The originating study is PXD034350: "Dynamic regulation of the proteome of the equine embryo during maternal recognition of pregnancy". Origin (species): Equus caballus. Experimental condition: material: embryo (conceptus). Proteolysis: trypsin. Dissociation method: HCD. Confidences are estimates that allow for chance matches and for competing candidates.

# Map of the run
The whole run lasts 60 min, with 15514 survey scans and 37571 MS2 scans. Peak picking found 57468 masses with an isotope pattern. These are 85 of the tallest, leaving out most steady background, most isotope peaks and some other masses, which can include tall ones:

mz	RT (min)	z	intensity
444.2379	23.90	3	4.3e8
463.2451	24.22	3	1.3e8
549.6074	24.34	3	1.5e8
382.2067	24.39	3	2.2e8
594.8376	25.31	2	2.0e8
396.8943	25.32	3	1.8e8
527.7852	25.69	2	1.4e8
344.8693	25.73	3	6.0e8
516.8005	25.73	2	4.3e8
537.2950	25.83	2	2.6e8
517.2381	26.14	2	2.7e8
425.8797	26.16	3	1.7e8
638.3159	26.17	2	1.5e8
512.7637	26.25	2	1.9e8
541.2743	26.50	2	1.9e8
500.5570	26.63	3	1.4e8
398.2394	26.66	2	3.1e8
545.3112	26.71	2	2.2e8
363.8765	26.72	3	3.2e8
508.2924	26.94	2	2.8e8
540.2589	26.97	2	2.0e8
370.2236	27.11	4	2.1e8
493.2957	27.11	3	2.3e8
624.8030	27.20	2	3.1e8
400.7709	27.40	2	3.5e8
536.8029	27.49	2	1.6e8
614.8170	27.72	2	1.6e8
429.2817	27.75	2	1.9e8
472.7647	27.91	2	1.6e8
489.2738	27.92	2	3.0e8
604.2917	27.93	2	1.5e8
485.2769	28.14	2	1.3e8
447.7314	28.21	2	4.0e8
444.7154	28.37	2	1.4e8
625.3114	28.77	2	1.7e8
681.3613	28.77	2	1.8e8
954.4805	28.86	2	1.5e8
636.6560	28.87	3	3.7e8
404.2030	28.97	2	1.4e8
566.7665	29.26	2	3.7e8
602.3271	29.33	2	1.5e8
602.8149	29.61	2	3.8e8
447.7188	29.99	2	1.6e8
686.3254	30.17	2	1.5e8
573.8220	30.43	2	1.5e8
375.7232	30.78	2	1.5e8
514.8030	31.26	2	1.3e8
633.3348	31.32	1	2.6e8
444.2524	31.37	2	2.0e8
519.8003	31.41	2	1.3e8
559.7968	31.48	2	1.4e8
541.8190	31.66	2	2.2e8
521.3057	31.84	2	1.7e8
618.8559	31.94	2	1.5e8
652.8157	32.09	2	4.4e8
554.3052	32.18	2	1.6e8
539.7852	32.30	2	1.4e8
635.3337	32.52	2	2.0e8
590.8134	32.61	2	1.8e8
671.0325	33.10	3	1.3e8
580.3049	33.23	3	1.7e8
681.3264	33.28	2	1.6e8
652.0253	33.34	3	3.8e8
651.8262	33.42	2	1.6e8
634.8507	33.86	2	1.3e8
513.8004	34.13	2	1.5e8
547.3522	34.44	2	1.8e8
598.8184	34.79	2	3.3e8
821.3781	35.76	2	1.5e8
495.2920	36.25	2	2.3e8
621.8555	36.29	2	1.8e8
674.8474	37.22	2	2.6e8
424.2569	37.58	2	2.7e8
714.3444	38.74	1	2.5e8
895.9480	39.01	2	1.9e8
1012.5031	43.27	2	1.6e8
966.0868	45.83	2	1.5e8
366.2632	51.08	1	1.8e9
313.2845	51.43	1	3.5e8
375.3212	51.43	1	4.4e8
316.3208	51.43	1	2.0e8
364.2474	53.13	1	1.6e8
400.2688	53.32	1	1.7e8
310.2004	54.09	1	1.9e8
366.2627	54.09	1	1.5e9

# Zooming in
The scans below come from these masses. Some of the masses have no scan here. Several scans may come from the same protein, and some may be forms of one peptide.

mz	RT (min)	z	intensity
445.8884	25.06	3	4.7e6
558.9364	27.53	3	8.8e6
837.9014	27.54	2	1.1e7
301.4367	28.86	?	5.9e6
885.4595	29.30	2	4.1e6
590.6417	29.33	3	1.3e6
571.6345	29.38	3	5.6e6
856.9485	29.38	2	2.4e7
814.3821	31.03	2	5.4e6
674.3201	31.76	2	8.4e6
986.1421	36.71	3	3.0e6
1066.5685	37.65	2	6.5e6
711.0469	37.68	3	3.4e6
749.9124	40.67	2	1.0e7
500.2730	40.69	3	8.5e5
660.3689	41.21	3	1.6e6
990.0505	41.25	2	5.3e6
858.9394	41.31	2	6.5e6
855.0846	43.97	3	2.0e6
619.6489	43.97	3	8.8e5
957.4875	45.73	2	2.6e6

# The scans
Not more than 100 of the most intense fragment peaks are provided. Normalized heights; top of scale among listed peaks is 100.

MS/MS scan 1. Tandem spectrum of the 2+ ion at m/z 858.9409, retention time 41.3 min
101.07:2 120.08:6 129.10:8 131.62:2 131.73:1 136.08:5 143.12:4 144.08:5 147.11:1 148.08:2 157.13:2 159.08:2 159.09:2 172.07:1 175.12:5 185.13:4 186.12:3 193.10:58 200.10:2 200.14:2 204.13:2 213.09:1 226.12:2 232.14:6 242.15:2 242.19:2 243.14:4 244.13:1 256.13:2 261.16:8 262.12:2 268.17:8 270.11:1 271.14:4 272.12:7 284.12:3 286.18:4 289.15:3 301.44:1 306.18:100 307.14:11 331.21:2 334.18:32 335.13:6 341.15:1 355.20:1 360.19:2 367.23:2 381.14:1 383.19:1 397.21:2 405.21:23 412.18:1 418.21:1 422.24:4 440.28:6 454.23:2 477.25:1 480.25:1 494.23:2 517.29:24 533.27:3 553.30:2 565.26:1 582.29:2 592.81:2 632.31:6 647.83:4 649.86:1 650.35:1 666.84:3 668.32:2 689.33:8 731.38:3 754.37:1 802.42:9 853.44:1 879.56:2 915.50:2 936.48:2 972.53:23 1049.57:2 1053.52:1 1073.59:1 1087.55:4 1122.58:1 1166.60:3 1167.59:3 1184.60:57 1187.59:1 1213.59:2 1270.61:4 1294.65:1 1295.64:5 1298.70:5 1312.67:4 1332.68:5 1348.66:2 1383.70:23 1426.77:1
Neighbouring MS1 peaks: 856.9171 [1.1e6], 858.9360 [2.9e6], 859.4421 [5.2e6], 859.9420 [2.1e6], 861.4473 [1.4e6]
What each peak is: 175.12 is y1 | 232.14 is y2 | 331.21 is y3 | 517.29 is y4 | 632.31 is y5 | 731.38 is y6 | 802.42 is y7 | 915.50 is y8 | 972.53 is y9 | 1087.55 is y10 | 1184.60 is y11 | 592.81 is y11++ | 1312.67 is y12 | 1383.70 is y13 | 334.18 is b2 | 405.21 is b3 | 533.27 is b4 | 1166.60 is y11-H2O | 1294.65 is y12-H2O | 1295.64 is y12-NH3 | 647.83 is y12-H2O++ | 193.10 is a1 | 306.18 is a2 | 157.13 is int IA-CO | 185.13 is int IA | 200.10 is int AQ | 213.09 is int PD | 226.12 is int QP | 242.15 is int GLA | 270.11 is int PDG | 341.15 is int QPD | 383.19 is int PDGL | 412.18 is int AQPD | 454.23 is int PDGLA | 553.30 is int PDGLAV | 101.07 is Imm-Q | 136.08 is Imm-Y | 159.09 is Imm-W
Suggested sequence: [Carbamidomethyl]-YIAQPDGLAVDWVGR, leaning, 70% / something unlisted, doubtful, 30%
From: Low-density lipoprotein receptor-related protein 2 (LRP2, F6ZGI6), if the peptide is right

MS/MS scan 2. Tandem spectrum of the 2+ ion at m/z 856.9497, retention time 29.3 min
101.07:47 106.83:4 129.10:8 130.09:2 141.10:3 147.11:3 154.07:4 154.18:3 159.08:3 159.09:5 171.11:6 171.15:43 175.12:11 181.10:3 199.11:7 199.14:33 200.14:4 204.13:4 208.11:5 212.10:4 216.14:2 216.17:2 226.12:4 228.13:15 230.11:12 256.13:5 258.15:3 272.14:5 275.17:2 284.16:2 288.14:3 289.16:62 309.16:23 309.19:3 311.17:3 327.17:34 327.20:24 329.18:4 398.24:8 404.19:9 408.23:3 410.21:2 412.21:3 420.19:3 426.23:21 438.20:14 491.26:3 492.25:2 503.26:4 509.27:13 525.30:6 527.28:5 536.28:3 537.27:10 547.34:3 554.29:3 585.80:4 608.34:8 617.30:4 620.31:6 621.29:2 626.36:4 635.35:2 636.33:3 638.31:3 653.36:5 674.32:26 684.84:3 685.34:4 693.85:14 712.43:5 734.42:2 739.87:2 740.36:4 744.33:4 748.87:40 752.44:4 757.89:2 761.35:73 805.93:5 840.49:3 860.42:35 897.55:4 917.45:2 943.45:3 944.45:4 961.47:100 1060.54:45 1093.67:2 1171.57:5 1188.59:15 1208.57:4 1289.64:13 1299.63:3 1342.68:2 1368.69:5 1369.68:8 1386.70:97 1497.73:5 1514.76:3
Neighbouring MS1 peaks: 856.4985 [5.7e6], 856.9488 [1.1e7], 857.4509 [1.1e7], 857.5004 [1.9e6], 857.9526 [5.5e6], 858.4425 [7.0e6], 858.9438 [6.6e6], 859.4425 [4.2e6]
What each peak is: 175.12 is y1 | 289.16 is y2 | 404.19 is y3 | 503.26 is y4 | 617.30 is y5 | 674.32 is y6 | 761.35 is y7 | 860.42 is y8 | 961.47 is y9 | 1060.54 is y10 | 1188.59 is y11 | 1289.64 is y12 | 1386.70 is y13 | 693.85 is y13++ | 1514.76 is y14 | 757.89 is y14++ | 199.14 is b2 | 327.20 is b3 | 525.30 is b5 | 653.36 is b6 | 752.44 is b7 | 272.14 is y2-NH3 | 744.33 is y7-NH3 | 943.45 is y9-H2O | 944.45 is y9-NH3 | 1171.57 is y11-NH3 | 585.80 is y11-H2O++ | 1368.69 is y13-H2O | 1369.68 is y13-NH3 | 684.84 is y13-H2O++ | 685.34 is y13-NH3++ | 1497.73 is y14-NH3 | 748.87 is y14-H2O++ | 309.19 is b3-H2O | 635.35 is b6-H2O | 734.42 is b7-H2O | 171.15 is a2 | 212.10 is int TQ-H2O | 226.12 is int QP | 228.13 is int VQ | 230.11 is int TQ | 309.16 is int QPT-H2O | 311.17 is int TQV-H2O | 327.17 is int QPT | 329.18 is int TQV | 426.23 is int VQPT | 527.28 is int PTQVT | 101.07 is Imm-Q
Suggested sequence: VVQPTQVTVSGNVDNR, confident, 99%
From: Low-density lipoprotein receptor-related protein 2 (LRP2, F6ZGI6)

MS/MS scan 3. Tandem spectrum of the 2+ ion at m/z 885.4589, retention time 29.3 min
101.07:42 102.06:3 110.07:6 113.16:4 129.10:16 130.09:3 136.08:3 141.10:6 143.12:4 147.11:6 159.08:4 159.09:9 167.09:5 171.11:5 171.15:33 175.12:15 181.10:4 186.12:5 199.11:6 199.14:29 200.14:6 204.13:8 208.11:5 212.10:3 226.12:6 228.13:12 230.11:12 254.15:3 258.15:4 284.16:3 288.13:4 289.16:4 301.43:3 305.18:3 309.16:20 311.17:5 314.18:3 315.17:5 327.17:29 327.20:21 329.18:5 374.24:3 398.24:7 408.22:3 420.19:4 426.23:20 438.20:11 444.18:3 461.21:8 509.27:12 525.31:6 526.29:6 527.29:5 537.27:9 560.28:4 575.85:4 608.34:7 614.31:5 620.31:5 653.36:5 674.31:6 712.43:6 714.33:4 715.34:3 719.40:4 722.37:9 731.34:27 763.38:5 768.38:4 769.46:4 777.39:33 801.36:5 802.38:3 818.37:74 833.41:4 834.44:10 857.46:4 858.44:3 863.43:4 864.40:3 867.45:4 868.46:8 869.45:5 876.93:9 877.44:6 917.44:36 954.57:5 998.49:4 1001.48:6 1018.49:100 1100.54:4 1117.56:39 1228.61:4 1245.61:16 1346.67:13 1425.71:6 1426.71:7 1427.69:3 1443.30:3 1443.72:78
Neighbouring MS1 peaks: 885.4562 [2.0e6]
Against scan 2, this peptide measures about 57.02 Da heavier. Recurring here: that scan's b2, b3, b5, b6, y1 and y2. Moved by the same mass: that scan's y3 to 461.21, y4 to 560.28, y5 to 674.31, y6 to 731.34, y7 to 818.37.
What each peak is: 175.12 is y1 | 289.16 is y2 | 461.21 is y3 | 560.28 is y4 | 674.31 is y5 | 731.34 is y6 | 818.37 is y7 | 917.44 is y8 | 1018.49 is y9 | 1117.56 is y10 | 1245.61 is y11 | 1346.67 is y12 | 1443.72 is y13 | 722.37 is y13++ | 199.14 is b2 | 327.20 is b3 | 525.31 is b5 | 653.36 is b6 | 444.18 is y3-NH3 | 1100.54 is y10-NH3 | 614.31 is y11-H2O++ | 1425.71 is y13-H2O | 1426.71 is y13-NH3 | 777.39 is y14-H2O++ | 171.15 is a2 | 171.11 is int PT-CO | 181.10 is int PT-H2O | 199.11 is int PT | 200.14 is int VQ-CO | 212.10 is int TQ-H2O | 226.12 is int QP | 228.13 is int VQ | 230.11 is int TQ | 309.16 is int QPT-H2O | 311.17 is int TQV-H2O | 327.17 is int QPT | 329.18 is int TQV | 426.23 is int VQPT | 101.07 is Imm-Q
Suggested sequence: VVQPTQVTVSGNVD[Carbamidomethyl]NR, fairly confident, 90%
From: Low-density lipoprotein receptor-related protein 2 (LRP2, F6ZGI6)

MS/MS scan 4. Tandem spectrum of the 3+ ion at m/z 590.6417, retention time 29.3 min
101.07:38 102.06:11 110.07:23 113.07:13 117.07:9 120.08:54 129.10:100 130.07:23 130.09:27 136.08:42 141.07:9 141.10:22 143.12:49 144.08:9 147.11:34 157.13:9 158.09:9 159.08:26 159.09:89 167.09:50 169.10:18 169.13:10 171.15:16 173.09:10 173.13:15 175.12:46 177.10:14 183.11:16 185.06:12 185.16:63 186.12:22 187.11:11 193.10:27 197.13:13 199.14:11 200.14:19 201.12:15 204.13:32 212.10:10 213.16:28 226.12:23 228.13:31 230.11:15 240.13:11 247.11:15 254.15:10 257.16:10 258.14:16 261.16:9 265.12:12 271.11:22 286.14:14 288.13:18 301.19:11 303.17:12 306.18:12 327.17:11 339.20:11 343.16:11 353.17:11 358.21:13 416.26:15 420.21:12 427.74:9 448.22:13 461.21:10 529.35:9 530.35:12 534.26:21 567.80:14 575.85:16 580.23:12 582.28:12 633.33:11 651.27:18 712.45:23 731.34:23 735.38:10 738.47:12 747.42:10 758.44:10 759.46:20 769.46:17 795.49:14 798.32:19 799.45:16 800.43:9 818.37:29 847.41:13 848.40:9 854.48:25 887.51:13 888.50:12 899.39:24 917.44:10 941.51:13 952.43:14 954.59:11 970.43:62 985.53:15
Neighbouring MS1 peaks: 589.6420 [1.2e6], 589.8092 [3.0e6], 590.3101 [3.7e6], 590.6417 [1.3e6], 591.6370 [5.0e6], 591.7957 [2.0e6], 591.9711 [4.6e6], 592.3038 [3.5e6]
What each peak is: 175.12 is y1 | 461.21 is y3 | 731.34 is y6 | 818.37 is y7 | 917.44 is y8 | 199.14 is b2 | 158.09 is y1-NH3 | 171.15 is a2 | 101.07 is Imm-Q
Suggested sequence: VVQPTQVTVSGNVD[Carbamidomethyl]NR, tentative, 40% / something unlisted, tentative, 60%
From: Low-density lipoprotein receptor-related protein 2 (LRP2, F6ZGI6), if the peptide is right

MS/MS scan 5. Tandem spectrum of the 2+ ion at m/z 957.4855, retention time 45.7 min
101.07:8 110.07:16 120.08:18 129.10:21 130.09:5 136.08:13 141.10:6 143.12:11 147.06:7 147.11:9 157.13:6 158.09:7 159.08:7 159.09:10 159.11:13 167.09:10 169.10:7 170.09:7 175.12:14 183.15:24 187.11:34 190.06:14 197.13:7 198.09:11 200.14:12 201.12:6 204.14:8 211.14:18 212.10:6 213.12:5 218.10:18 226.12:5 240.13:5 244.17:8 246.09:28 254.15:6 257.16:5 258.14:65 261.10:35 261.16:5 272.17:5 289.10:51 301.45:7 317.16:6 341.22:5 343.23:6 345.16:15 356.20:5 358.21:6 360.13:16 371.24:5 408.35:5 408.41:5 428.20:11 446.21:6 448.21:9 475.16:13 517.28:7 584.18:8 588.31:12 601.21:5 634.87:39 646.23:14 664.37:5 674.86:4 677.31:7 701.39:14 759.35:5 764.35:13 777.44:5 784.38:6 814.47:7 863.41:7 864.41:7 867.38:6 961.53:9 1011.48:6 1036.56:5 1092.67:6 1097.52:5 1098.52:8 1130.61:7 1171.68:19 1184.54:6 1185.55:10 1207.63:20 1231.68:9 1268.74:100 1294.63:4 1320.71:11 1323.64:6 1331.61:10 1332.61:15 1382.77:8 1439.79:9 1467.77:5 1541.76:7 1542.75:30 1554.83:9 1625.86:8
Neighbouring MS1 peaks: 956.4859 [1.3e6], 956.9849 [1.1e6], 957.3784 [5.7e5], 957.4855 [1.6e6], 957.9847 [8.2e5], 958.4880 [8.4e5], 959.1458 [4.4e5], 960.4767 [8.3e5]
What each peak is: 175.12 is y1 | 517.28 is y4 | 588.31 is y5 | 701.39 is y6 | 814.47 is y7 | 961.53 is y8 | 1171.68 is y10 | 1268.74 is y11 | 634.87 is y11++ | 1382.77 is y12 | 1439.79 is y13 | 1554.83 is y14 | 1625.86 is y15 | 289.10 is b2 | 360.13 is b3 | 475.16 is b4 | 646.23 is b6 | 158.09 is y1-NH3 | 257.16 is y2-NH3 | 190.06 is a1 | 261.10 is a2 | 358.21 is int PLF | 120.08 is Imm-F
Suggested sequence: [Carbamidomethyl]-C[Carbamidomethyl]AADGNPPLFLLAENVR, tentative, 40% / something unlisted, tentative, 60%
From: Low-density lipoprotein receptor-related protein 2 (LRP2, F6ZGI6), if the peptide is right

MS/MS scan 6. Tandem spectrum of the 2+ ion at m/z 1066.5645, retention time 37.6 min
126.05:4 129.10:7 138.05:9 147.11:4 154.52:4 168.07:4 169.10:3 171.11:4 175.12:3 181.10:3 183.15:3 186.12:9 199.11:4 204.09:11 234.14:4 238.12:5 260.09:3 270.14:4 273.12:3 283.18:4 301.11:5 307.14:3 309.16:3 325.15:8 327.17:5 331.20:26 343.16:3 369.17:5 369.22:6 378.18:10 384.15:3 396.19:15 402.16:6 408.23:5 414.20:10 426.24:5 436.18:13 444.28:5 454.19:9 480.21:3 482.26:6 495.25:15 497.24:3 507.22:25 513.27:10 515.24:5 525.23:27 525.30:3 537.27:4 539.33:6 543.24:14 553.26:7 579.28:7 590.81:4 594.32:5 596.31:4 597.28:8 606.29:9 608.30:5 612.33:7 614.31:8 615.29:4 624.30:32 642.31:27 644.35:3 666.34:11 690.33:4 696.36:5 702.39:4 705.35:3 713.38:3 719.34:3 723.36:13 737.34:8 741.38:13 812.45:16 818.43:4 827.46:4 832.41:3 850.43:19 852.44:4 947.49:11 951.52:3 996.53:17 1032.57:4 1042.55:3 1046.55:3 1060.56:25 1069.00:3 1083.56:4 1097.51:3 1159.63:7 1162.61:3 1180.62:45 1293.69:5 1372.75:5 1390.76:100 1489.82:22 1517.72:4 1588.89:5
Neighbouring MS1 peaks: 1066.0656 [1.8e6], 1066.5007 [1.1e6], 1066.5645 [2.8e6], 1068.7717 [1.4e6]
What each peak is: 147.11 is y1 | 234.14 is y2 | 331.20 is y3 | 444.28 is y4 | 812.45 is y8 | 996.53 is y10 | 1083.56 is y11 | 1180.62 is y12 | 590.81 is y12++ | 1293.69 is y13 | 1390.76 is y14 | 1489.82 is y15 | 1588.89 is y16 | 543.24 is b6 | 642.31 is b7 | 741.38 is b8 | 951.52 is b10 | 129.10 is y1-H2O | 1162.61 is y12-H2O | 1372.75 is y14-H2O | 454.19 is b5-H2O | 525.23 is b6-H2O | 624.30 is b7-H2O | 723.36 is b8-H2O | 515.24 is a6 | 614.31 is a7 | 713.38 is a8 | 169.10 is int PA | 171.11 is int AV | 181.10 is int PT-H2O | 199.11 is int PT | 270.14 is int PTA | 327.17 is int GPTA | 343.16 is int SGPT | 537.27 is int PSPSPA | 553.26 is int PSPAAE
Suggested sequence: ESGPTAVVPLPSPSPAAEIPSK with an M+1 precursor, confident, 99%
From: Low-density lipoprotein receptor-related protein 2 (LRP2, F6ZGI6)

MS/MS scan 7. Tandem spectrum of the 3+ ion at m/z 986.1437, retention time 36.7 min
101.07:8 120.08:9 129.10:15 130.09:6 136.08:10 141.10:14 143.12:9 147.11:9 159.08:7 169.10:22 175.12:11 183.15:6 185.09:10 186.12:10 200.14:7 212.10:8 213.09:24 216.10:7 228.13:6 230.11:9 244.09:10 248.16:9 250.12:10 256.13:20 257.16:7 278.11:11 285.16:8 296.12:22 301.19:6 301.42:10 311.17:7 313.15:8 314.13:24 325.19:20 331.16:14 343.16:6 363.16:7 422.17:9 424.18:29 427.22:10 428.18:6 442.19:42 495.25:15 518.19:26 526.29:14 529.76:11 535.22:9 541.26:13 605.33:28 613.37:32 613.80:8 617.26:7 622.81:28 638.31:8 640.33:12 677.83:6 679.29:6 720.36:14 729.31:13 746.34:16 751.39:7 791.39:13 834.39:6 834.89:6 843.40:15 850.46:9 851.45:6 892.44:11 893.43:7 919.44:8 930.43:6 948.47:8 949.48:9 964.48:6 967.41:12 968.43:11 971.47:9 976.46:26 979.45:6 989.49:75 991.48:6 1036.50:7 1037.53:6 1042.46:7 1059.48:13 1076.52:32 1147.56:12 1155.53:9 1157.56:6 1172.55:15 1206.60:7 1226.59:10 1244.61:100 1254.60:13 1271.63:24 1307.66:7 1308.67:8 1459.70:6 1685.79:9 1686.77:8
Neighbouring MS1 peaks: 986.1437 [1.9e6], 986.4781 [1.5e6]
What each peak is: 147.11 is y1 | 248.16 is y2 | 605.33 is y6 | 720.36 is y7 | 791.39 is y8 | 892.44 is y9 | 989.49 is y10 | 495.25 is y10++ | 1076.52 is y11 | 1147.56 is y12 | 1244.61 is y13 | 622.81 is y13++ | 1685.79 is y17 | 949.48 is y19++ | 278.11 is b2 | 422.17 is b4 | 746.34 is b7 | 843.40 is b8 | 930.43 is b9 | 1059.48 is b10 | 1172.55 is b11 | 1271.63 is b12 | 129.10 is y1-H2O | 130.09 is y1-NH3 | 301.19 is y3-H2O | 971.47 is y10-H2O | 529.76 is y11-H2O++ | 1226.59 is y13-H2O | 613.80 is y13-H2O++ | 677.83 is y14-H2O++ | 834.39 is y17-H2O++ | 834.89 is y17-NH3++ | 729.31 is b7-NH3 | 1042.46 is b10-NH3 | 1155.53 is b11-NH3 | 1254.60 is b12-NH3 | 250.12 is a2 | 141.10 is int PA-CO | 159.08 is int AS | 169.10 is int PA | 185.09 is int SP | 200.14 is int IN-CO | 212.10 is int NP | 213.09 is int PD | 228.13 is int IN | 230.11 is int TQ | 244.09 is int ADG | 256.13 is int PAS | 296.12 is int PSE-H2O | 314.13 is int PSE | 325.19 is int PIN | 427.22 is int PSEI | 428.18 is int NPSE | 442.19 is int PDTQ | 526.29 is int PSEIV | 638.31 is int PINPSE | 101.07 is Imm-Q | 136.08 is Imm-Y
Suggested sequence: NYGSPINPSEIVPDTQPASPTADGTQATK, confident, 99%
From: Low-density lipoprotein receptor-related protein 2 (LRP2, F6ZGI6)

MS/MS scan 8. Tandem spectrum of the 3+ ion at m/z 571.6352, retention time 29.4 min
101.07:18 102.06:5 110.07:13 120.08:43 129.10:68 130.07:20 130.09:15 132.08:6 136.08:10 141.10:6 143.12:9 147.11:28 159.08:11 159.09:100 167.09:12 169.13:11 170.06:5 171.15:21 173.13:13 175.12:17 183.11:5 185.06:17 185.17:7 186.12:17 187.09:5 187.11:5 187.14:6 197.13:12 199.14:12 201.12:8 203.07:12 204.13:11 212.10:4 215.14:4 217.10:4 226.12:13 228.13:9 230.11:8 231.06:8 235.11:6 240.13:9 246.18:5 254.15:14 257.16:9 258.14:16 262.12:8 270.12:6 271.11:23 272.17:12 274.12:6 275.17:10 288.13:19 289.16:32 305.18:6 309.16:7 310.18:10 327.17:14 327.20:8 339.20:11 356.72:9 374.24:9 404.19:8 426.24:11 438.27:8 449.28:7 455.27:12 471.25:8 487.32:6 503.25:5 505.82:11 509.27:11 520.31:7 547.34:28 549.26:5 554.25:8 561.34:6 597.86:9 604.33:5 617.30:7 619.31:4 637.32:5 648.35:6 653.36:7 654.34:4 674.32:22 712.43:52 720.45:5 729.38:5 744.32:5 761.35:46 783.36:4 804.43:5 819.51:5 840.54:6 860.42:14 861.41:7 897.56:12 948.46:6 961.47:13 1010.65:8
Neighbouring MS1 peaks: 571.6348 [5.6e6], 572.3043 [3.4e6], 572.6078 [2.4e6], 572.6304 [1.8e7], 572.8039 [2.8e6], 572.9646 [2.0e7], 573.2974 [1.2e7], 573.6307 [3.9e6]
The same neutral mass as scan 2, at another charge and at about the same time. The peaks in common include that scan's y2, y3, y4, y5, y6, y7, y8 and y9.
What each peak is: 175.12 is y1 | 289.16 is y2 | 404.19 is y3 | 503.25 is y4 | 617.30 is y5 | 309.16 is y5++ | 674.32 is y6 | 761.35 is y7 | 860.42 is y8 | 961.47 is y9 | 199.14 is b2 | 327.20 is b3 | 653.36 is b6 | 744.32 is y7-NH3 | 310.18 is b3-NH3 | 171.15 is a2 | 101.07 is Imm-Q
Suggested sequence: VVQPTQVTVSGNVDNR, confident, 99%
From: Low-density lipoprotein receptor-related protein 2 (LRP2, F6ZGI6)

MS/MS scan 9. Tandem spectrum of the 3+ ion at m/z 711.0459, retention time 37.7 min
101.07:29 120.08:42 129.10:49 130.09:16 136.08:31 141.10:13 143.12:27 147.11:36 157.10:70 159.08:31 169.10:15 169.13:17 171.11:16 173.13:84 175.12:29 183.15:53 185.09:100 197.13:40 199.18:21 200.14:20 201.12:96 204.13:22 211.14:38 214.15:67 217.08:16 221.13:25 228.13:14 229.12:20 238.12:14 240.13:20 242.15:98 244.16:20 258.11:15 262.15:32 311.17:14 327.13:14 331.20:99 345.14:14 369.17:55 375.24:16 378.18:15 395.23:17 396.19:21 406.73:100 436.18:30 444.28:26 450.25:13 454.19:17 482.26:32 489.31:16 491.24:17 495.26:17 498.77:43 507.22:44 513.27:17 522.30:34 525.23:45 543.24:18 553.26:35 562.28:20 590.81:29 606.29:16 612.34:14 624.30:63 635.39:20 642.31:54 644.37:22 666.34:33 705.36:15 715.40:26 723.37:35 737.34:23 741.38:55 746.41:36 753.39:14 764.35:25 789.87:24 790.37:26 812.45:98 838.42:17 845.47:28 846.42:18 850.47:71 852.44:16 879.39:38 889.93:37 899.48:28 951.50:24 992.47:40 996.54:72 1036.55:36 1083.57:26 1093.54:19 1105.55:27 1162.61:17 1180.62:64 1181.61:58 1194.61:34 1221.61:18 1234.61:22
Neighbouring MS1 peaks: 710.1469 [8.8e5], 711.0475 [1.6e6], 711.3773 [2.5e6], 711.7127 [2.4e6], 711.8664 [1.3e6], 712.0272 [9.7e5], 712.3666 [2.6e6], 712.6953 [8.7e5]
What each peak is: 147.11 is y1 | 331.20 is y3 | 444.28 is y4 | 644.37 is y6 | 715.40 is y7 | 812.45 is y8 | 406.73 is y8++ | 899.48 is y9 | 450.25 is y9++ | 996.54 is y10 | 498.77 is y10++ | 1083.57 is y11 | 1180.62 is y12 | 590.81 is y12++ | 217.08 is b2 | 543.24 is b6 | 642.31 is b7 | 741.38 is b8 | 838.42 is b9 | 951.50 is b10 | 129.10 is y1-H2O | 130.09 is y1-NH3 | 157.10 is y3-H2O++ | 1162.61 is y12-H2O | 454.19 is b5-H2O | 525.23 is b6-H2O | 624.30 is b7-H2O | 723.37 is b8-H2O | 240.13 is int PAA | 369.17 is int PSPS | 395.23 is int PLPS | 482.26 is int PAAEI | 553.26 is int PSPAAE
Suggested sequence: ESGPTAVVPLPSPSPAAEIPSK, confident, 99%
From: Low-density lipoprotein receptor-related protein 2 (LRP2, F6ZGI6)

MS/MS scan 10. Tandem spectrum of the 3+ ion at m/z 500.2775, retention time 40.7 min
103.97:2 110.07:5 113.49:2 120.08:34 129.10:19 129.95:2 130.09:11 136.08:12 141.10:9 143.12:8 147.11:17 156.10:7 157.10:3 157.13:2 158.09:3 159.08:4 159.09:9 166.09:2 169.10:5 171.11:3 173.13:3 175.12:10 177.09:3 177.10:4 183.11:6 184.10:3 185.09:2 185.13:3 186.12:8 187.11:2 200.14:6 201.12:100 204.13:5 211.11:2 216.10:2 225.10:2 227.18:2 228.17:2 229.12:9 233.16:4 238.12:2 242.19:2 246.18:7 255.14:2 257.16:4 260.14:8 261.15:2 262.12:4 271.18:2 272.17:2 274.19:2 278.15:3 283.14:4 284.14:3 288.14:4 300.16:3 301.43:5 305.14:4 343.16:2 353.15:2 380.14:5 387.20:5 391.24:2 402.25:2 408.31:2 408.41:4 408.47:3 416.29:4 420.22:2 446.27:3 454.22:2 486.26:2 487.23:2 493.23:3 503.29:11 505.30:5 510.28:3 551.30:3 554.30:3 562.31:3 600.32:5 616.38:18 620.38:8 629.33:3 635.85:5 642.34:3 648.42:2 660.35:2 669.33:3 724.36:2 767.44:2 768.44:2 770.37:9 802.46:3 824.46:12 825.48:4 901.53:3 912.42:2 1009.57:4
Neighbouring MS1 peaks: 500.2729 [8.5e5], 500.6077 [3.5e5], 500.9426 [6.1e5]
What each peak is: 175.12 is y1 | 274.19 is y2 | 402.25 is y3 | 503.29 is y4 | 616.38 is y5 | 802.46 is y6 | 288.14 is b2 | 387.20 is b3 | 600.32 is b5 | 158.09 is y1-NH3 | 257.16 is y2-NH3 | 260.14 is a2 | 159.09 is Imm-W
Suggested sequence: [Carbamyl]-MLVVNPWLTQVR, leaning, 75% / something unlisted, doubtful, 25%
From: Low-density lipoprotein receptor-related protein 2 (LRP2, F6ZGI6), if the peptide is right

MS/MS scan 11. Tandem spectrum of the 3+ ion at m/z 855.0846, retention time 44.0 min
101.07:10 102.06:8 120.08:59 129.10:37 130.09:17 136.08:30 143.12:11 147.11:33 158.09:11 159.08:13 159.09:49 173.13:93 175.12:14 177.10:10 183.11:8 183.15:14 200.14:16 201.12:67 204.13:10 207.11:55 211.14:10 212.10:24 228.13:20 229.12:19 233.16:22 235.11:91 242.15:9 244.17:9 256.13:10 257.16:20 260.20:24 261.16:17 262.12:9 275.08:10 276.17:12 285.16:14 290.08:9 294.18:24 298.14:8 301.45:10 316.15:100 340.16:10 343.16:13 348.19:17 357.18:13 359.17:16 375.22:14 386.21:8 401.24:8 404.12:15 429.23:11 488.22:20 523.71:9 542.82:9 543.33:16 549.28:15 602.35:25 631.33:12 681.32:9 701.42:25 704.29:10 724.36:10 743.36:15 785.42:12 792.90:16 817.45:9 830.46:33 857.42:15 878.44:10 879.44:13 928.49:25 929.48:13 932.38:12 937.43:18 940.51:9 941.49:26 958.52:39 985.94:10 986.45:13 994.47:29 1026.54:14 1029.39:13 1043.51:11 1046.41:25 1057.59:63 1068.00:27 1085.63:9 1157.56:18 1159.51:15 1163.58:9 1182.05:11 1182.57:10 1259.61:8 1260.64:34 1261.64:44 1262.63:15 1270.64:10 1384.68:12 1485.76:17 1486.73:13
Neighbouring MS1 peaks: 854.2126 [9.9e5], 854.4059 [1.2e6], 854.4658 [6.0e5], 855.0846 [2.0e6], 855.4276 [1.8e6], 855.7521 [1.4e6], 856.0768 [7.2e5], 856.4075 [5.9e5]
What each peak is: 147.11 is y1 | 260.20 is y2 | 375.22 is y3 | 602.35 is y5 | 701.42 is y6 | 830.46 is y7 | 958.52 is y8 | 1057.59 is y9 | 929.48 is y16++ | 235.11 is b2 | 348.19 is b3 | 129.10 is y1-H2O | 130.09 is y1-NH3 | 940.51 is y8-H2O | 941.49 is y8-NH3 | 994.47 is y17-NH3++ | 207.11 is a2 | 343.16 is int EVN | 357.18 is int VQE | 359.17 is int PNF | 488.22 is int PNFE | 704.29 is int PNFESE | 101.07 is Imm-Q | 102.06 is Imm-E | 120.08 is Imm-F | 136.08 is Imm-Y
Suggested sequence: AYIPNFESENNNIVQEVNLDLK, fairly confident, 90%
From: Low-density lipoprotein receptor-related protein 2 (LRP2, F6ZGI6)

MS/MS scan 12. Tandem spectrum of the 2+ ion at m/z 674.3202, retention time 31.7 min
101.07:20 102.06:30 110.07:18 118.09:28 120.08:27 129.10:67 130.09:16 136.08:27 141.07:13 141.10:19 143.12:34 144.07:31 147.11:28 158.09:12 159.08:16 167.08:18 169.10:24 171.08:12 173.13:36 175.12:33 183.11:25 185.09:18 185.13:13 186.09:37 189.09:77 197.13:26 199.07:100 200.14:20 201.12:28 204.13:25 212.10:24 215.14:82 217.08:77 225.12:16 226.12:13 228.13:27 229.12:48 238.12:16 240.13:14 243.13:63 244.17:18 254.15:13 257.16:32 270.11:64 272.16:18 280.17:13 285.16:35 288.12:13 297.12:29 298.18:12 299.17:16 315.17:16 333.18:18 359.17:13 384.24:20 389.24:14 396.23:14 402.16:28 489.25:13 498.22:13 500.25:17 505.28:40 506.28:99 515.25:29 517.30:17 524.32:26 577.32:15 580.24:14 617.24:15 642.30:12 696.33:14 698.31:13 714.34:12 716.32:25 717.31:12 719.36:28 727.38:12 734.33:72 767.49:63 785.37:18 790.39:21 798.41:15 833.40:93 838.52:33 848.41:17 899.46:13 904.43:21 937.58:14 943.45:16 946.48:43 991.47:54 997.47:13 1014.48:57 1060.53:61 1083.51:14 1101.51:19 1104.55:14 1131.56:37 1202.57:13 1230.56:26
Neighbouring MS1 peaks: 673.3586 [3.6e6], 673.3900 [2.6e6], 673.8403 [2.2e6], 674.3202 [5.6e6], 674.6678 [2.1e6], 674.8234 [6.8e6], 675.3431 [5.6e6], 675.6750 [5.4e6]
What each peak is: 118.09 is y1 | 734.33 is y6 | 833.40 is y7 | 946.48 is y8 | 1060.53 is y9 | 1131.56 is y10 | 217.08 is b2 | 288.12 is b3 | 402.16 is b4 | 515.25 is b5 | 899.46 is b8 | 1014.48 is b9 | 1101.51 is b10 | 1230.56 is b11 | 229.12 is y2-H2O | 716.32 is y6-H2O | 717.31 is y6-NH3 | 199.07 is b2-H2O | 270.11 is b3-H2O | 498.22 is b5-NH3 | 1083.51 is b10-H2O | 189.09 is a2 | 1202.57 is a11 | 299.17 is int ANL | 500.25 is int VRED | 102.06 is Imm-E
Suggested sequence: DTANLVREDSEV, confident, 99%
From: Low-density lipoprotein receptor-related protein 2 (LRP2, F6ZGI6)

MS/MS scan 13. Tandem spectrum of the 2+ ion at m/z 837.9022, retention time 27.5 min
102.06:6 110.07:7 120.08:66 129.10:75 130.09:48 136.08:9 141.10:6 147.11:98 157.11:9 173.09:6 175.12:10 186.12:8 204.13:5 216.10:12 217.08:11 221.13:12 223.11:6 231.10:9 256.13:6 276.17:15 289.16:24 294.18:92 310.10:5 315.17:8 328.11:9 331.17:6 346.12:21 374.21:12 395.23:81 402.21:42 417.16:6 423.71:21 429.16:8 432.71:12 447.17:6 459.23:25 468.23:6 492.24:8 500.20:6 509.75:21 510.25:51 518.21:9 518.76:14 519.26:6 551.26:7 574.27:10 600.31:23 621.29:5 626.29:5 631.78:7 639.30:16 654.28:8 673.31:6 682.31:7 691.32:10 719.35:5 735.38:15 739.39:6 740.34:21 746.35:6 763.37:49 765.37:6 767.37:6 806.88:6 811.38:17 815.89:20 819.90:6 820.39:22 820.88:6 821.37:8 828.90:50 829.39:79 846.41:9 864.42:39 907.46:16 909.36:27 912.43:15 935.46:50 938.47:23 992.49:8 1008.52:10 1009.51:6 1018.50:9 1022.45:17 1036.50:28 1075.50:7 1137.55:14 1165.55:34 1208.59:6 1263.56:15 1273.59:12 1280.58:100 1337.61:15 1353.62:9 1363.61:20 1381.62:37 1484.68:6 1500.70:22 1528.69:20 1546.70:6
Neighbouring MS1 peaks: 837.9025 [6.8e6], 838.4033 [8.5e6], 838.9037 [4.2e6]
What each peak is: 147.11 is y1 | 294.18 is y2 | 395.23 is y3 | 510.25 is y4 | 639.30 is y5 | 740.34 is y6 | 811.38 is y7 | 912.43 is y8 | 1075.50 is y9 | 1273.59 is y11 | 331.17 is b3 | 402.21 is b4 | 600.31 is b6 | 763.37 is b7 | 864.42 is b8 | 432.71 is b8++ | 935.46 is b9 | 468.23 is b9++ | 1036.50 is b10 | 518.76 is b10++ | 1165.55 is b11 | 1280.58 is b12 | 1381.62 is b13 | 691.32 is b13++ | 1528.69 is b14 | 129.10 is y1-H2O | 130.09 is y1-NH3 | 276.17 is y2-H2O | 492.24 is y4-H2O | 621.29 is y5-H2O | 746.35 is b7-NH3 | 846.41 is b8-H2O | 423.71 is b8-H2O++ | 459.23 is b9-H2O++ | 1018.50 is b10-H2O | 509.75 is b10-H2O++ | 574.27 is b11-H2O++ | 1263.56 is b12-NH3 | 631.78 is b12-H2O++ | 1363.61 is b13-H2O | 682.31 is b13-H2O++ | 374.21 is a4 | 735.38 is a7 | 907.46 is a9 | 1008.52 is a10 | 1137.55 is a11 | 1500.70 is a14 | 828.90 is p-H2O++ | 829.39 is p-NH3++ | 173.09 is int TA | 217.08 is int DT | 231.10 is int TE | 256.13 is int SAP | 328.11 is int TED-H2O | 346.12 is int TED | 417.16 is int ATED | 447.17 is int TEDT | 102.06 is Imm-E | 120.08 is Imm-F | 136.08 is Imm-Y
Suggested sequence: RSSAPTYTATEDTFK, confident, 99%
From: Low-density lipoprotein receptor-related protein 2 (LRP2, F6ZGI6)

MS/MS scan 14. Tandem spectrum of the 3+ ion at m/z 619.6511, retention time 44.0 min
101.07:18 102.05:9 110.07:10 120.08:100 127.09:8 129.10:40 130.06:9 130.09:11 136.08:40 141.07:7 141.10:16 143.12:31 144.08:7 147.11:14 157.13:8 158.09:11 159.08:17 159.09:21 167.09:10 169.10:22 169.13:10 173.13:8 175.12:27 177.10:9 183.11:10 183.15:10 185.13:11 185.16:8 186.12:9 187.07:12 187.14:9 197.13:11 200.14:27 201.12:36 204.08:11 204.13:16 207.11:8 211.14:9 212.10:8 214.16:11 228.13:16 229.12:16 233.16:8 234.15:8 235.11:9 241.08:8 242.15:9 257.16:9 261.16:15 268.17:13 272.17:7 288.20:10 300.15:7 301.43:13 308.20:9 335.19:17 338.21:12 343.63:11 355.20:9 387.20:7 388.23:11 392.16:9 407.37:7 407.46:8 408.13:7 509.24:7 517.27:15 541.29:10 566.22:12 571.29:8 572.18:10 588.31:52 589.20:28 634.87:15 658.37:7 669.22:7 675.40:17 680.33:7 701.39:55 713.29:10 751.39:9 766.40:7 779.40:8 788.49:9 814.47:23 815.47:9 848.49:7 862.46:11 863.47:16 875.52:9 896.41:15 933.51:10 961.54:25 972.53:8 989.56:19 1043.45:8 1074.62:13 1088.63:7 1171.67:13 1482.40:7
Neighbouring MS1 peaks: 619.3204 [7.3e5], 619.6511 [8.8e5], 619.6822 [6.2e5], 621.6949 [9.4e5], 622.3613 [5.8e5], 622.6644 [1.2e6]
What each peak is: 175.12 is y1 | 388.23 is y3 | 517.27 is y4 | 588.31 is y5 | 701.39 is y6 | 814.47 is y7 | 961.54 is y8 | 1074.62 is y9 | 1171.67 is y10 | 634.87 is y11++ | 589.20 is b6 | 896.41 is b9 | 1043.45 is b10 | 158.09 is y1-NH3 | 257.16 is y2-NH3 | 571.29 is y5-NH3 | 572.18 is b6-NH3 | 669.22 is b7-NH3 | 204.08 is a2 | 102.05 is Imm-E | 120.08 is Imm-F
Suggested sequence: C[Carbamidomethyl]AADGNPPLFLLAENVR, confident, 99%
From: Low-density lipoprotein receptor-related protein 2 (LRP2, F6ZGI6)

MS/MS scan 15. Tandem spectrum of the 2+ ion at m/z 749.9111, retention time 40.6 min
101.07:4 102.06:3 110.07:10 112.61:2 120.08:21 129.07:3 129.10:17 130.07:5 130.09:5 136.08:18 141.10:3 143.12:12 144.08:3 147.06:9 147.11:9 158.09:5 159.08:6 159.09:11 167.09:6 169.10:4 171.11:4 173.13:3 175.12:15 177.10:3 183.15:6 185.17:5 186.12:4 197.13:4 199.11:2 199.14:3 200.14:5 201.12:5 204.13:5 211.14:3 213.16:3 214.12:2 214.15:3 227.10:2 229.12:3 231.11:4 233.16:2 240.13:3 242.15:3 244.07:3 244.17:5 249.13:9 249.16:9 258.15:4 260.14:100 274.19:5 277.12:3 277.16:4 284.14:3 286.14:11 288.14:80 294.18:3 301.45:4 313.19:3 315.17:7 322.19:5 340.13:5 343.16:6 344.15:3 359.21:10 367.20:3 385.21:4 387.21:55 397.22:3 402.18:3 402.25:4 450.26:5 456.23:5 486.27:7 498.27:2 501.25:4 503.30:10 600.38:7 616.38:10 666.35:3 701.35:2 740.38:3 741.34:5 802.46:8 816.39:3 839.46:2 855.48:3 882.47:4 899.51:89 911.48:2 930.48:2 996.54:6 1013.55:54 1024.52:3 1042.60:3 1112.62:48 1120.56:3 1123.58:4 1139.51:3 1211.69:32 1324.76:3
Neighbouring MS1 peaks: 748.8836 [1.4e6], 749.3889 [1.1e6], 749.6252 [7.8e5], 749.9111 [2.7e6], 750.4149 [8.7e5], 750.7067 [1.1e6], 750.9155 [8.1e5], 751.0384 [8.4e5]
What each peak is: 175.12 is y1 | 274.19 is y2 | 402.25 is y3 | 503.30 is y4 | 616.38 is y5 | 802.46 is y6 | 899.51 is y7 | 450.26 is y7++ | 1013.55 is y8 | 1112.62 is y9 | 1211.69 is y10 | 288.14 is b2 | 387.21 is b3 | 486.27 is b4 | 996.54 is b8 | 158.09 is y1-NH3 | 498.27 is y8-H2O++ | 147.06 is a1 | 260.14 is a2 | 359.21 is a3 | 185.17 is int LV-CO | 186.12 is int VN-CO | 199.14 is int VV | 213.16 is int LV | 214.12 is int VN | 284.14 is int PW | 313.19 is int VVN | 101.07 is Imm-Q | 159.09 is Imm-W
Suggested sequence: [Carbamyl]-MLVVNPWLTQVR, fairly confident, 85% / something unlisted, doubtful, 15%
From: Low-density lipoprotein receptor-related protein 2 (LRP2, F6ZGI6)

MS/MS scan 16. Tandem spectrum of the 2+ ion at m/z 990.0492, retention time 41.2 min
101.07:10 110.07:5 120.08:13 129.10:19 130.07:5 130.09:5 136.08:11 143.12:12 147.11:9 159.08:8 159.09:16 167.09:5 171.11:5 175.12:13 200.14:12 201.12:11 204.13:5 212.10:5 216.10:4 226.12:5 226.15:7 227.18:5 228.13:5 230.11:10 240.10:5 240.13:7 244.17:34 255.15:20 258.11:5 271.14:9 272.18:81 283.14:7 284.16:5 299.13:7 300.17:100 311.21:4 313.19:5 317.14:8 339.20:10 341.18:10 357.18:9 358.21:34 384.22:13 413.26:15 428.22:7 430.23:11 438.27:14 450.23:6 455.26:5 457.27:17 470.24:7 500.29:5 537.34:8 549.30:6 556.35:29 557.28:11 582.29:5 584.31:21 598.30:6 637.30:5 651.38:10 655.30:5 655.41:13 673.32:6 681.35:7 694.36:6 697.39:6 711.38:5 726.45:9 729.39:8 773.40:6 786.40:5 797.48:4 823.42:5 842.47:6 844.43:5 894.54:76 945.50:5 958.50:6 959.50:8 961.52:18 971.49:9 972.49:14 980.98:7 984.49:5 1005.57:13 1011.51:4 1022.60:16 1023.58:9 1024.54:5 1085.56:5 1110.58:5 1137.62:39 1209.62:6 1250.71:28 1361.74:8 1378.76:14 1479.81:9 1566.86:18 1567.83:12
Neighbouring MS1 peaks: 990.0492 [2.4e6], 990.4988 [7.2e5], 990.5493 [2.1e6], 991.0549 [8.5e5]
What each peak is: 147.11 is y1 | 244.17 is y2 | 358.21 is y3 | 457.27 is y4 | 556.35 is y5 | 655.41 is y6 | 726.45 is y7 | 797.48 is y8 | 894.54 is y9 | 1022.60 is y10 | 1137.62 is y11 | 1250.71 is y12 | 1378.76 is y13 | 1479.81 is y14 | 1566.86 is y15 | 300.17 is b2 | 413.26 is b3 | 500.29 is b4 | 729.39 is b6 | 842.47 is b7 | 1085.56 is b9 | 129.10 is y1-H2O | 130.09 is y1-NH3 | 226.15 is y2-H2O | 341.18 is y3-NH3 | 1005.57 is y10-NH3 | 1361.74 is y13-NH3 | 711.38 is b6-H2O | 272.18 is a2 | 143.12 is int AV-CO | 171.11 is int AV | 201.12 is int IS | 212.10 is int NP | 226.12 is int QP | 227.18 is int LI | 230.11 is int TQ | 240.13 is int PAA | 299.13 is int STQ-H2O | 313.19 is int VVN | 317.14 is int STQ | 339.20 is int PAAV | 357.18 is int QLD | 430.23 is int ISTQ | 537.34 is int PAAVVV | 101.07 is Imm-Q | 159.09 is Imm-W
Suggested sequence: WLISTQLDQPAAVVVNPK, confident, 99%
From: Low-density lipoprotein receptor-related protein 2 (LRP2, F6ZGI6)

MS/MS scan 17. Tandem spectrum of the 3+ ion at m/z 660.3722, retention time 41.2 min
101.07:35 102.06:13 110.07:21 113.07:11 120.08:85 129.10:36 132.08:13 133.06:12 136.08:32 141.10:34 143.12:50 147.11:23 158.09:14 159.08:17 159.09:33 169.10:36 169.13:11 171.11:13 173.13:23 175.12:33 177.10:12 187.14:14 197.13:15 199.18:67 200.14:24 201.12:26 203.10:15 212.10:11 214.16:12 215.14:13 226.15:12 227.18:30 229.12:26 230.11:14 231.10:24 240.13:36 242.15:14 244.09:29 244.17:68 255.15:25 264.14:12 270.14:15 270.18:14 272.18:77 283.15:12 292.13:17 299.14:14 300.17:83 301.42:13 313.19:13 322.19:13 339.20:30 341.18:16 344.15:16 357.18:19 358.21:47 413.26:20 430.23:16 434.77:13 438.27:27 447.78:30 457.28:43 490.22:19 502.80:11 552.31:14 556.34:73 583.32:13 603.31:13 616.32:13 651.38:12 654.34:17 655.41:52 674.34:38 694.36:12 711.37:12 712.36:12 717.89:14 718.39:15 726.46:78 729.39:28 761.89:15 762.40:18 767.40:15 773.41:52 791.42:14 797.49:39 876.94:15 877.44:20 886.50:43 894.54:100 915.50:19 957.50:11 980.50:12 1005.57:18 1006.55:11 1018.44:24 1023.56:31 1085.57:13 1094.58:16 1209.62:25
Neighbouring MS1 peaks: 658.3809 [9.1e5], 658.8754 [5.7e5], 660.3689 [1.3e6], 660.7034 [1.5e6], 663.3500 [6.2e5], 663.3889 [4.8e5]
The same neutral mass as scan 16, at another charge and at about the same time. Recurring here: scan 16's y2, y3, y4, y5, y6, y7, y8 and y9.
What each peak is: 147.11 is y1 | 244.17 is y2 | 358.21 is y3 | 457.28 is y4 | 556.34 is y5 | 655.41 is y6 | 726.46 is y7 | 797.49 is y8 | 894.54 is y9 | 447.78 is y9++ | 300.17 is b2 | 413.26 is b3 | 729.39 is b6 | 957.50 is b8 | 1085.57 is b9 | 129.10 is y1-H2O | 226.15 is y2-H2O | 341.18 is y3-NH3 | 1005.57 is y10-NH3 | 583.32 is b5-H2O | 712.36 is b6-NH3 | 272.18 is a2 | 240.13 is int PAA | 242.15 is int AAV | 270.18 is int AVV | 313.19 is int VVN | 339.20 is int PAAV | 357.18 is int QLD | 430.23 is int ISTQ | 438.27 is int PAAVV | 101.07 is Imm-Q | 159.09 is Imm-W
Suggested sequence: WLISTQLDQPAAVVVNPK, confident, 99%
From: Low-density lipoprotein receptor-related protein 2 (LRP2, F6ZGI6)

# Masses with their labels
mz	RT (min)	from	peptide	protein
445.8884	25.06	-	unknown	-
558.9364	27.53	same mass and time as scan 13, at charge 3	RSSAPTYTATEDTFK	LRP2
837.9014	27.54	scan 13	RSSAPTYTATEDTFK	LRP2
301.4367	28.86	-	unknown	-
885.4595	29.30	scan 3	VVQPTQVTVSGNVD[Carbamidomethyl]NR	LRP2
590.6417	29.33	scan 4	VVQPTQVTVSGNVD[Carbamidomethyl]NR (only a guess)	LRP2, if the peptide is right
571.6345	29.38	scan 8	VVQPTQVTVSGNVDNR	LRP2
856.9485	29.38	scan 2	VVQPTQVTVSGNVDNR	LRP2
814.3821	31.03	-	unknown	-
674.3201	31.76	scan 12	DTANLVREDSEV	LRP2
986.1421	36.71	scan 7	NYGSPINPSEIVPDTQPASPTADGTQATK	LRP2
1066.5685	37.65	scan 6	ESGPTAVVPLPSPSPAAEIPSK with an M+1 precursor	LRP2
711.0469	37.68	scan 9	ESGPTAVVPLPSPSPAAEIPSK	LRP2
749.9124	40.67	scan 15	[Carbamyl]-MLVVNPWLTQVR	LRP2
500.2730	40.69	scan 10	[Carbamyl]-MLVVNPWLTQVR (uncertain)	LRP2, if the peptide is right
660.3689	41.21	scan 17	WLISTQLDQPAAVVVNPK	LRP2
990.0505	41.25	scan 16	WLISTQLDQPAAVVVNPK	LRP2
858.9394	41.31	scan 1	[Carbamidomethyl]-YIAQPDGLAVDWVGR (uncertain)	LRP2, if the peptide is right
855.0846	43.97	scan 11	AYIPNFESENNNIVQEVNLDLK	LRP2
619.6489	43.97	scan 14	C[Carbamidomethyl]AADGNPPLFLLAENVR	LRP2
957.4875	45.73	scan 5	[Carbamidomethyl]-C[Carbamidomethyl]AADGNPPLFLLAENVR (only a guess)	LRP2, if the peptide is right

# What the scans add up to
- Scans 2, 3, 6, 7, 8, 9, 11, 12, 13, 14, 15, 16 and 17: 9 peptides of Low-density lipoprotein receptor-related protein 2 (LRP2, F6ZGI6). These scans cover residues 4053-4069, 4124-4145, 4184-4201, 4314-4325, 4542-4586 and 4614-4662 of its 4662 residues. Scans 1, 4, 5 and 10 may belong here too.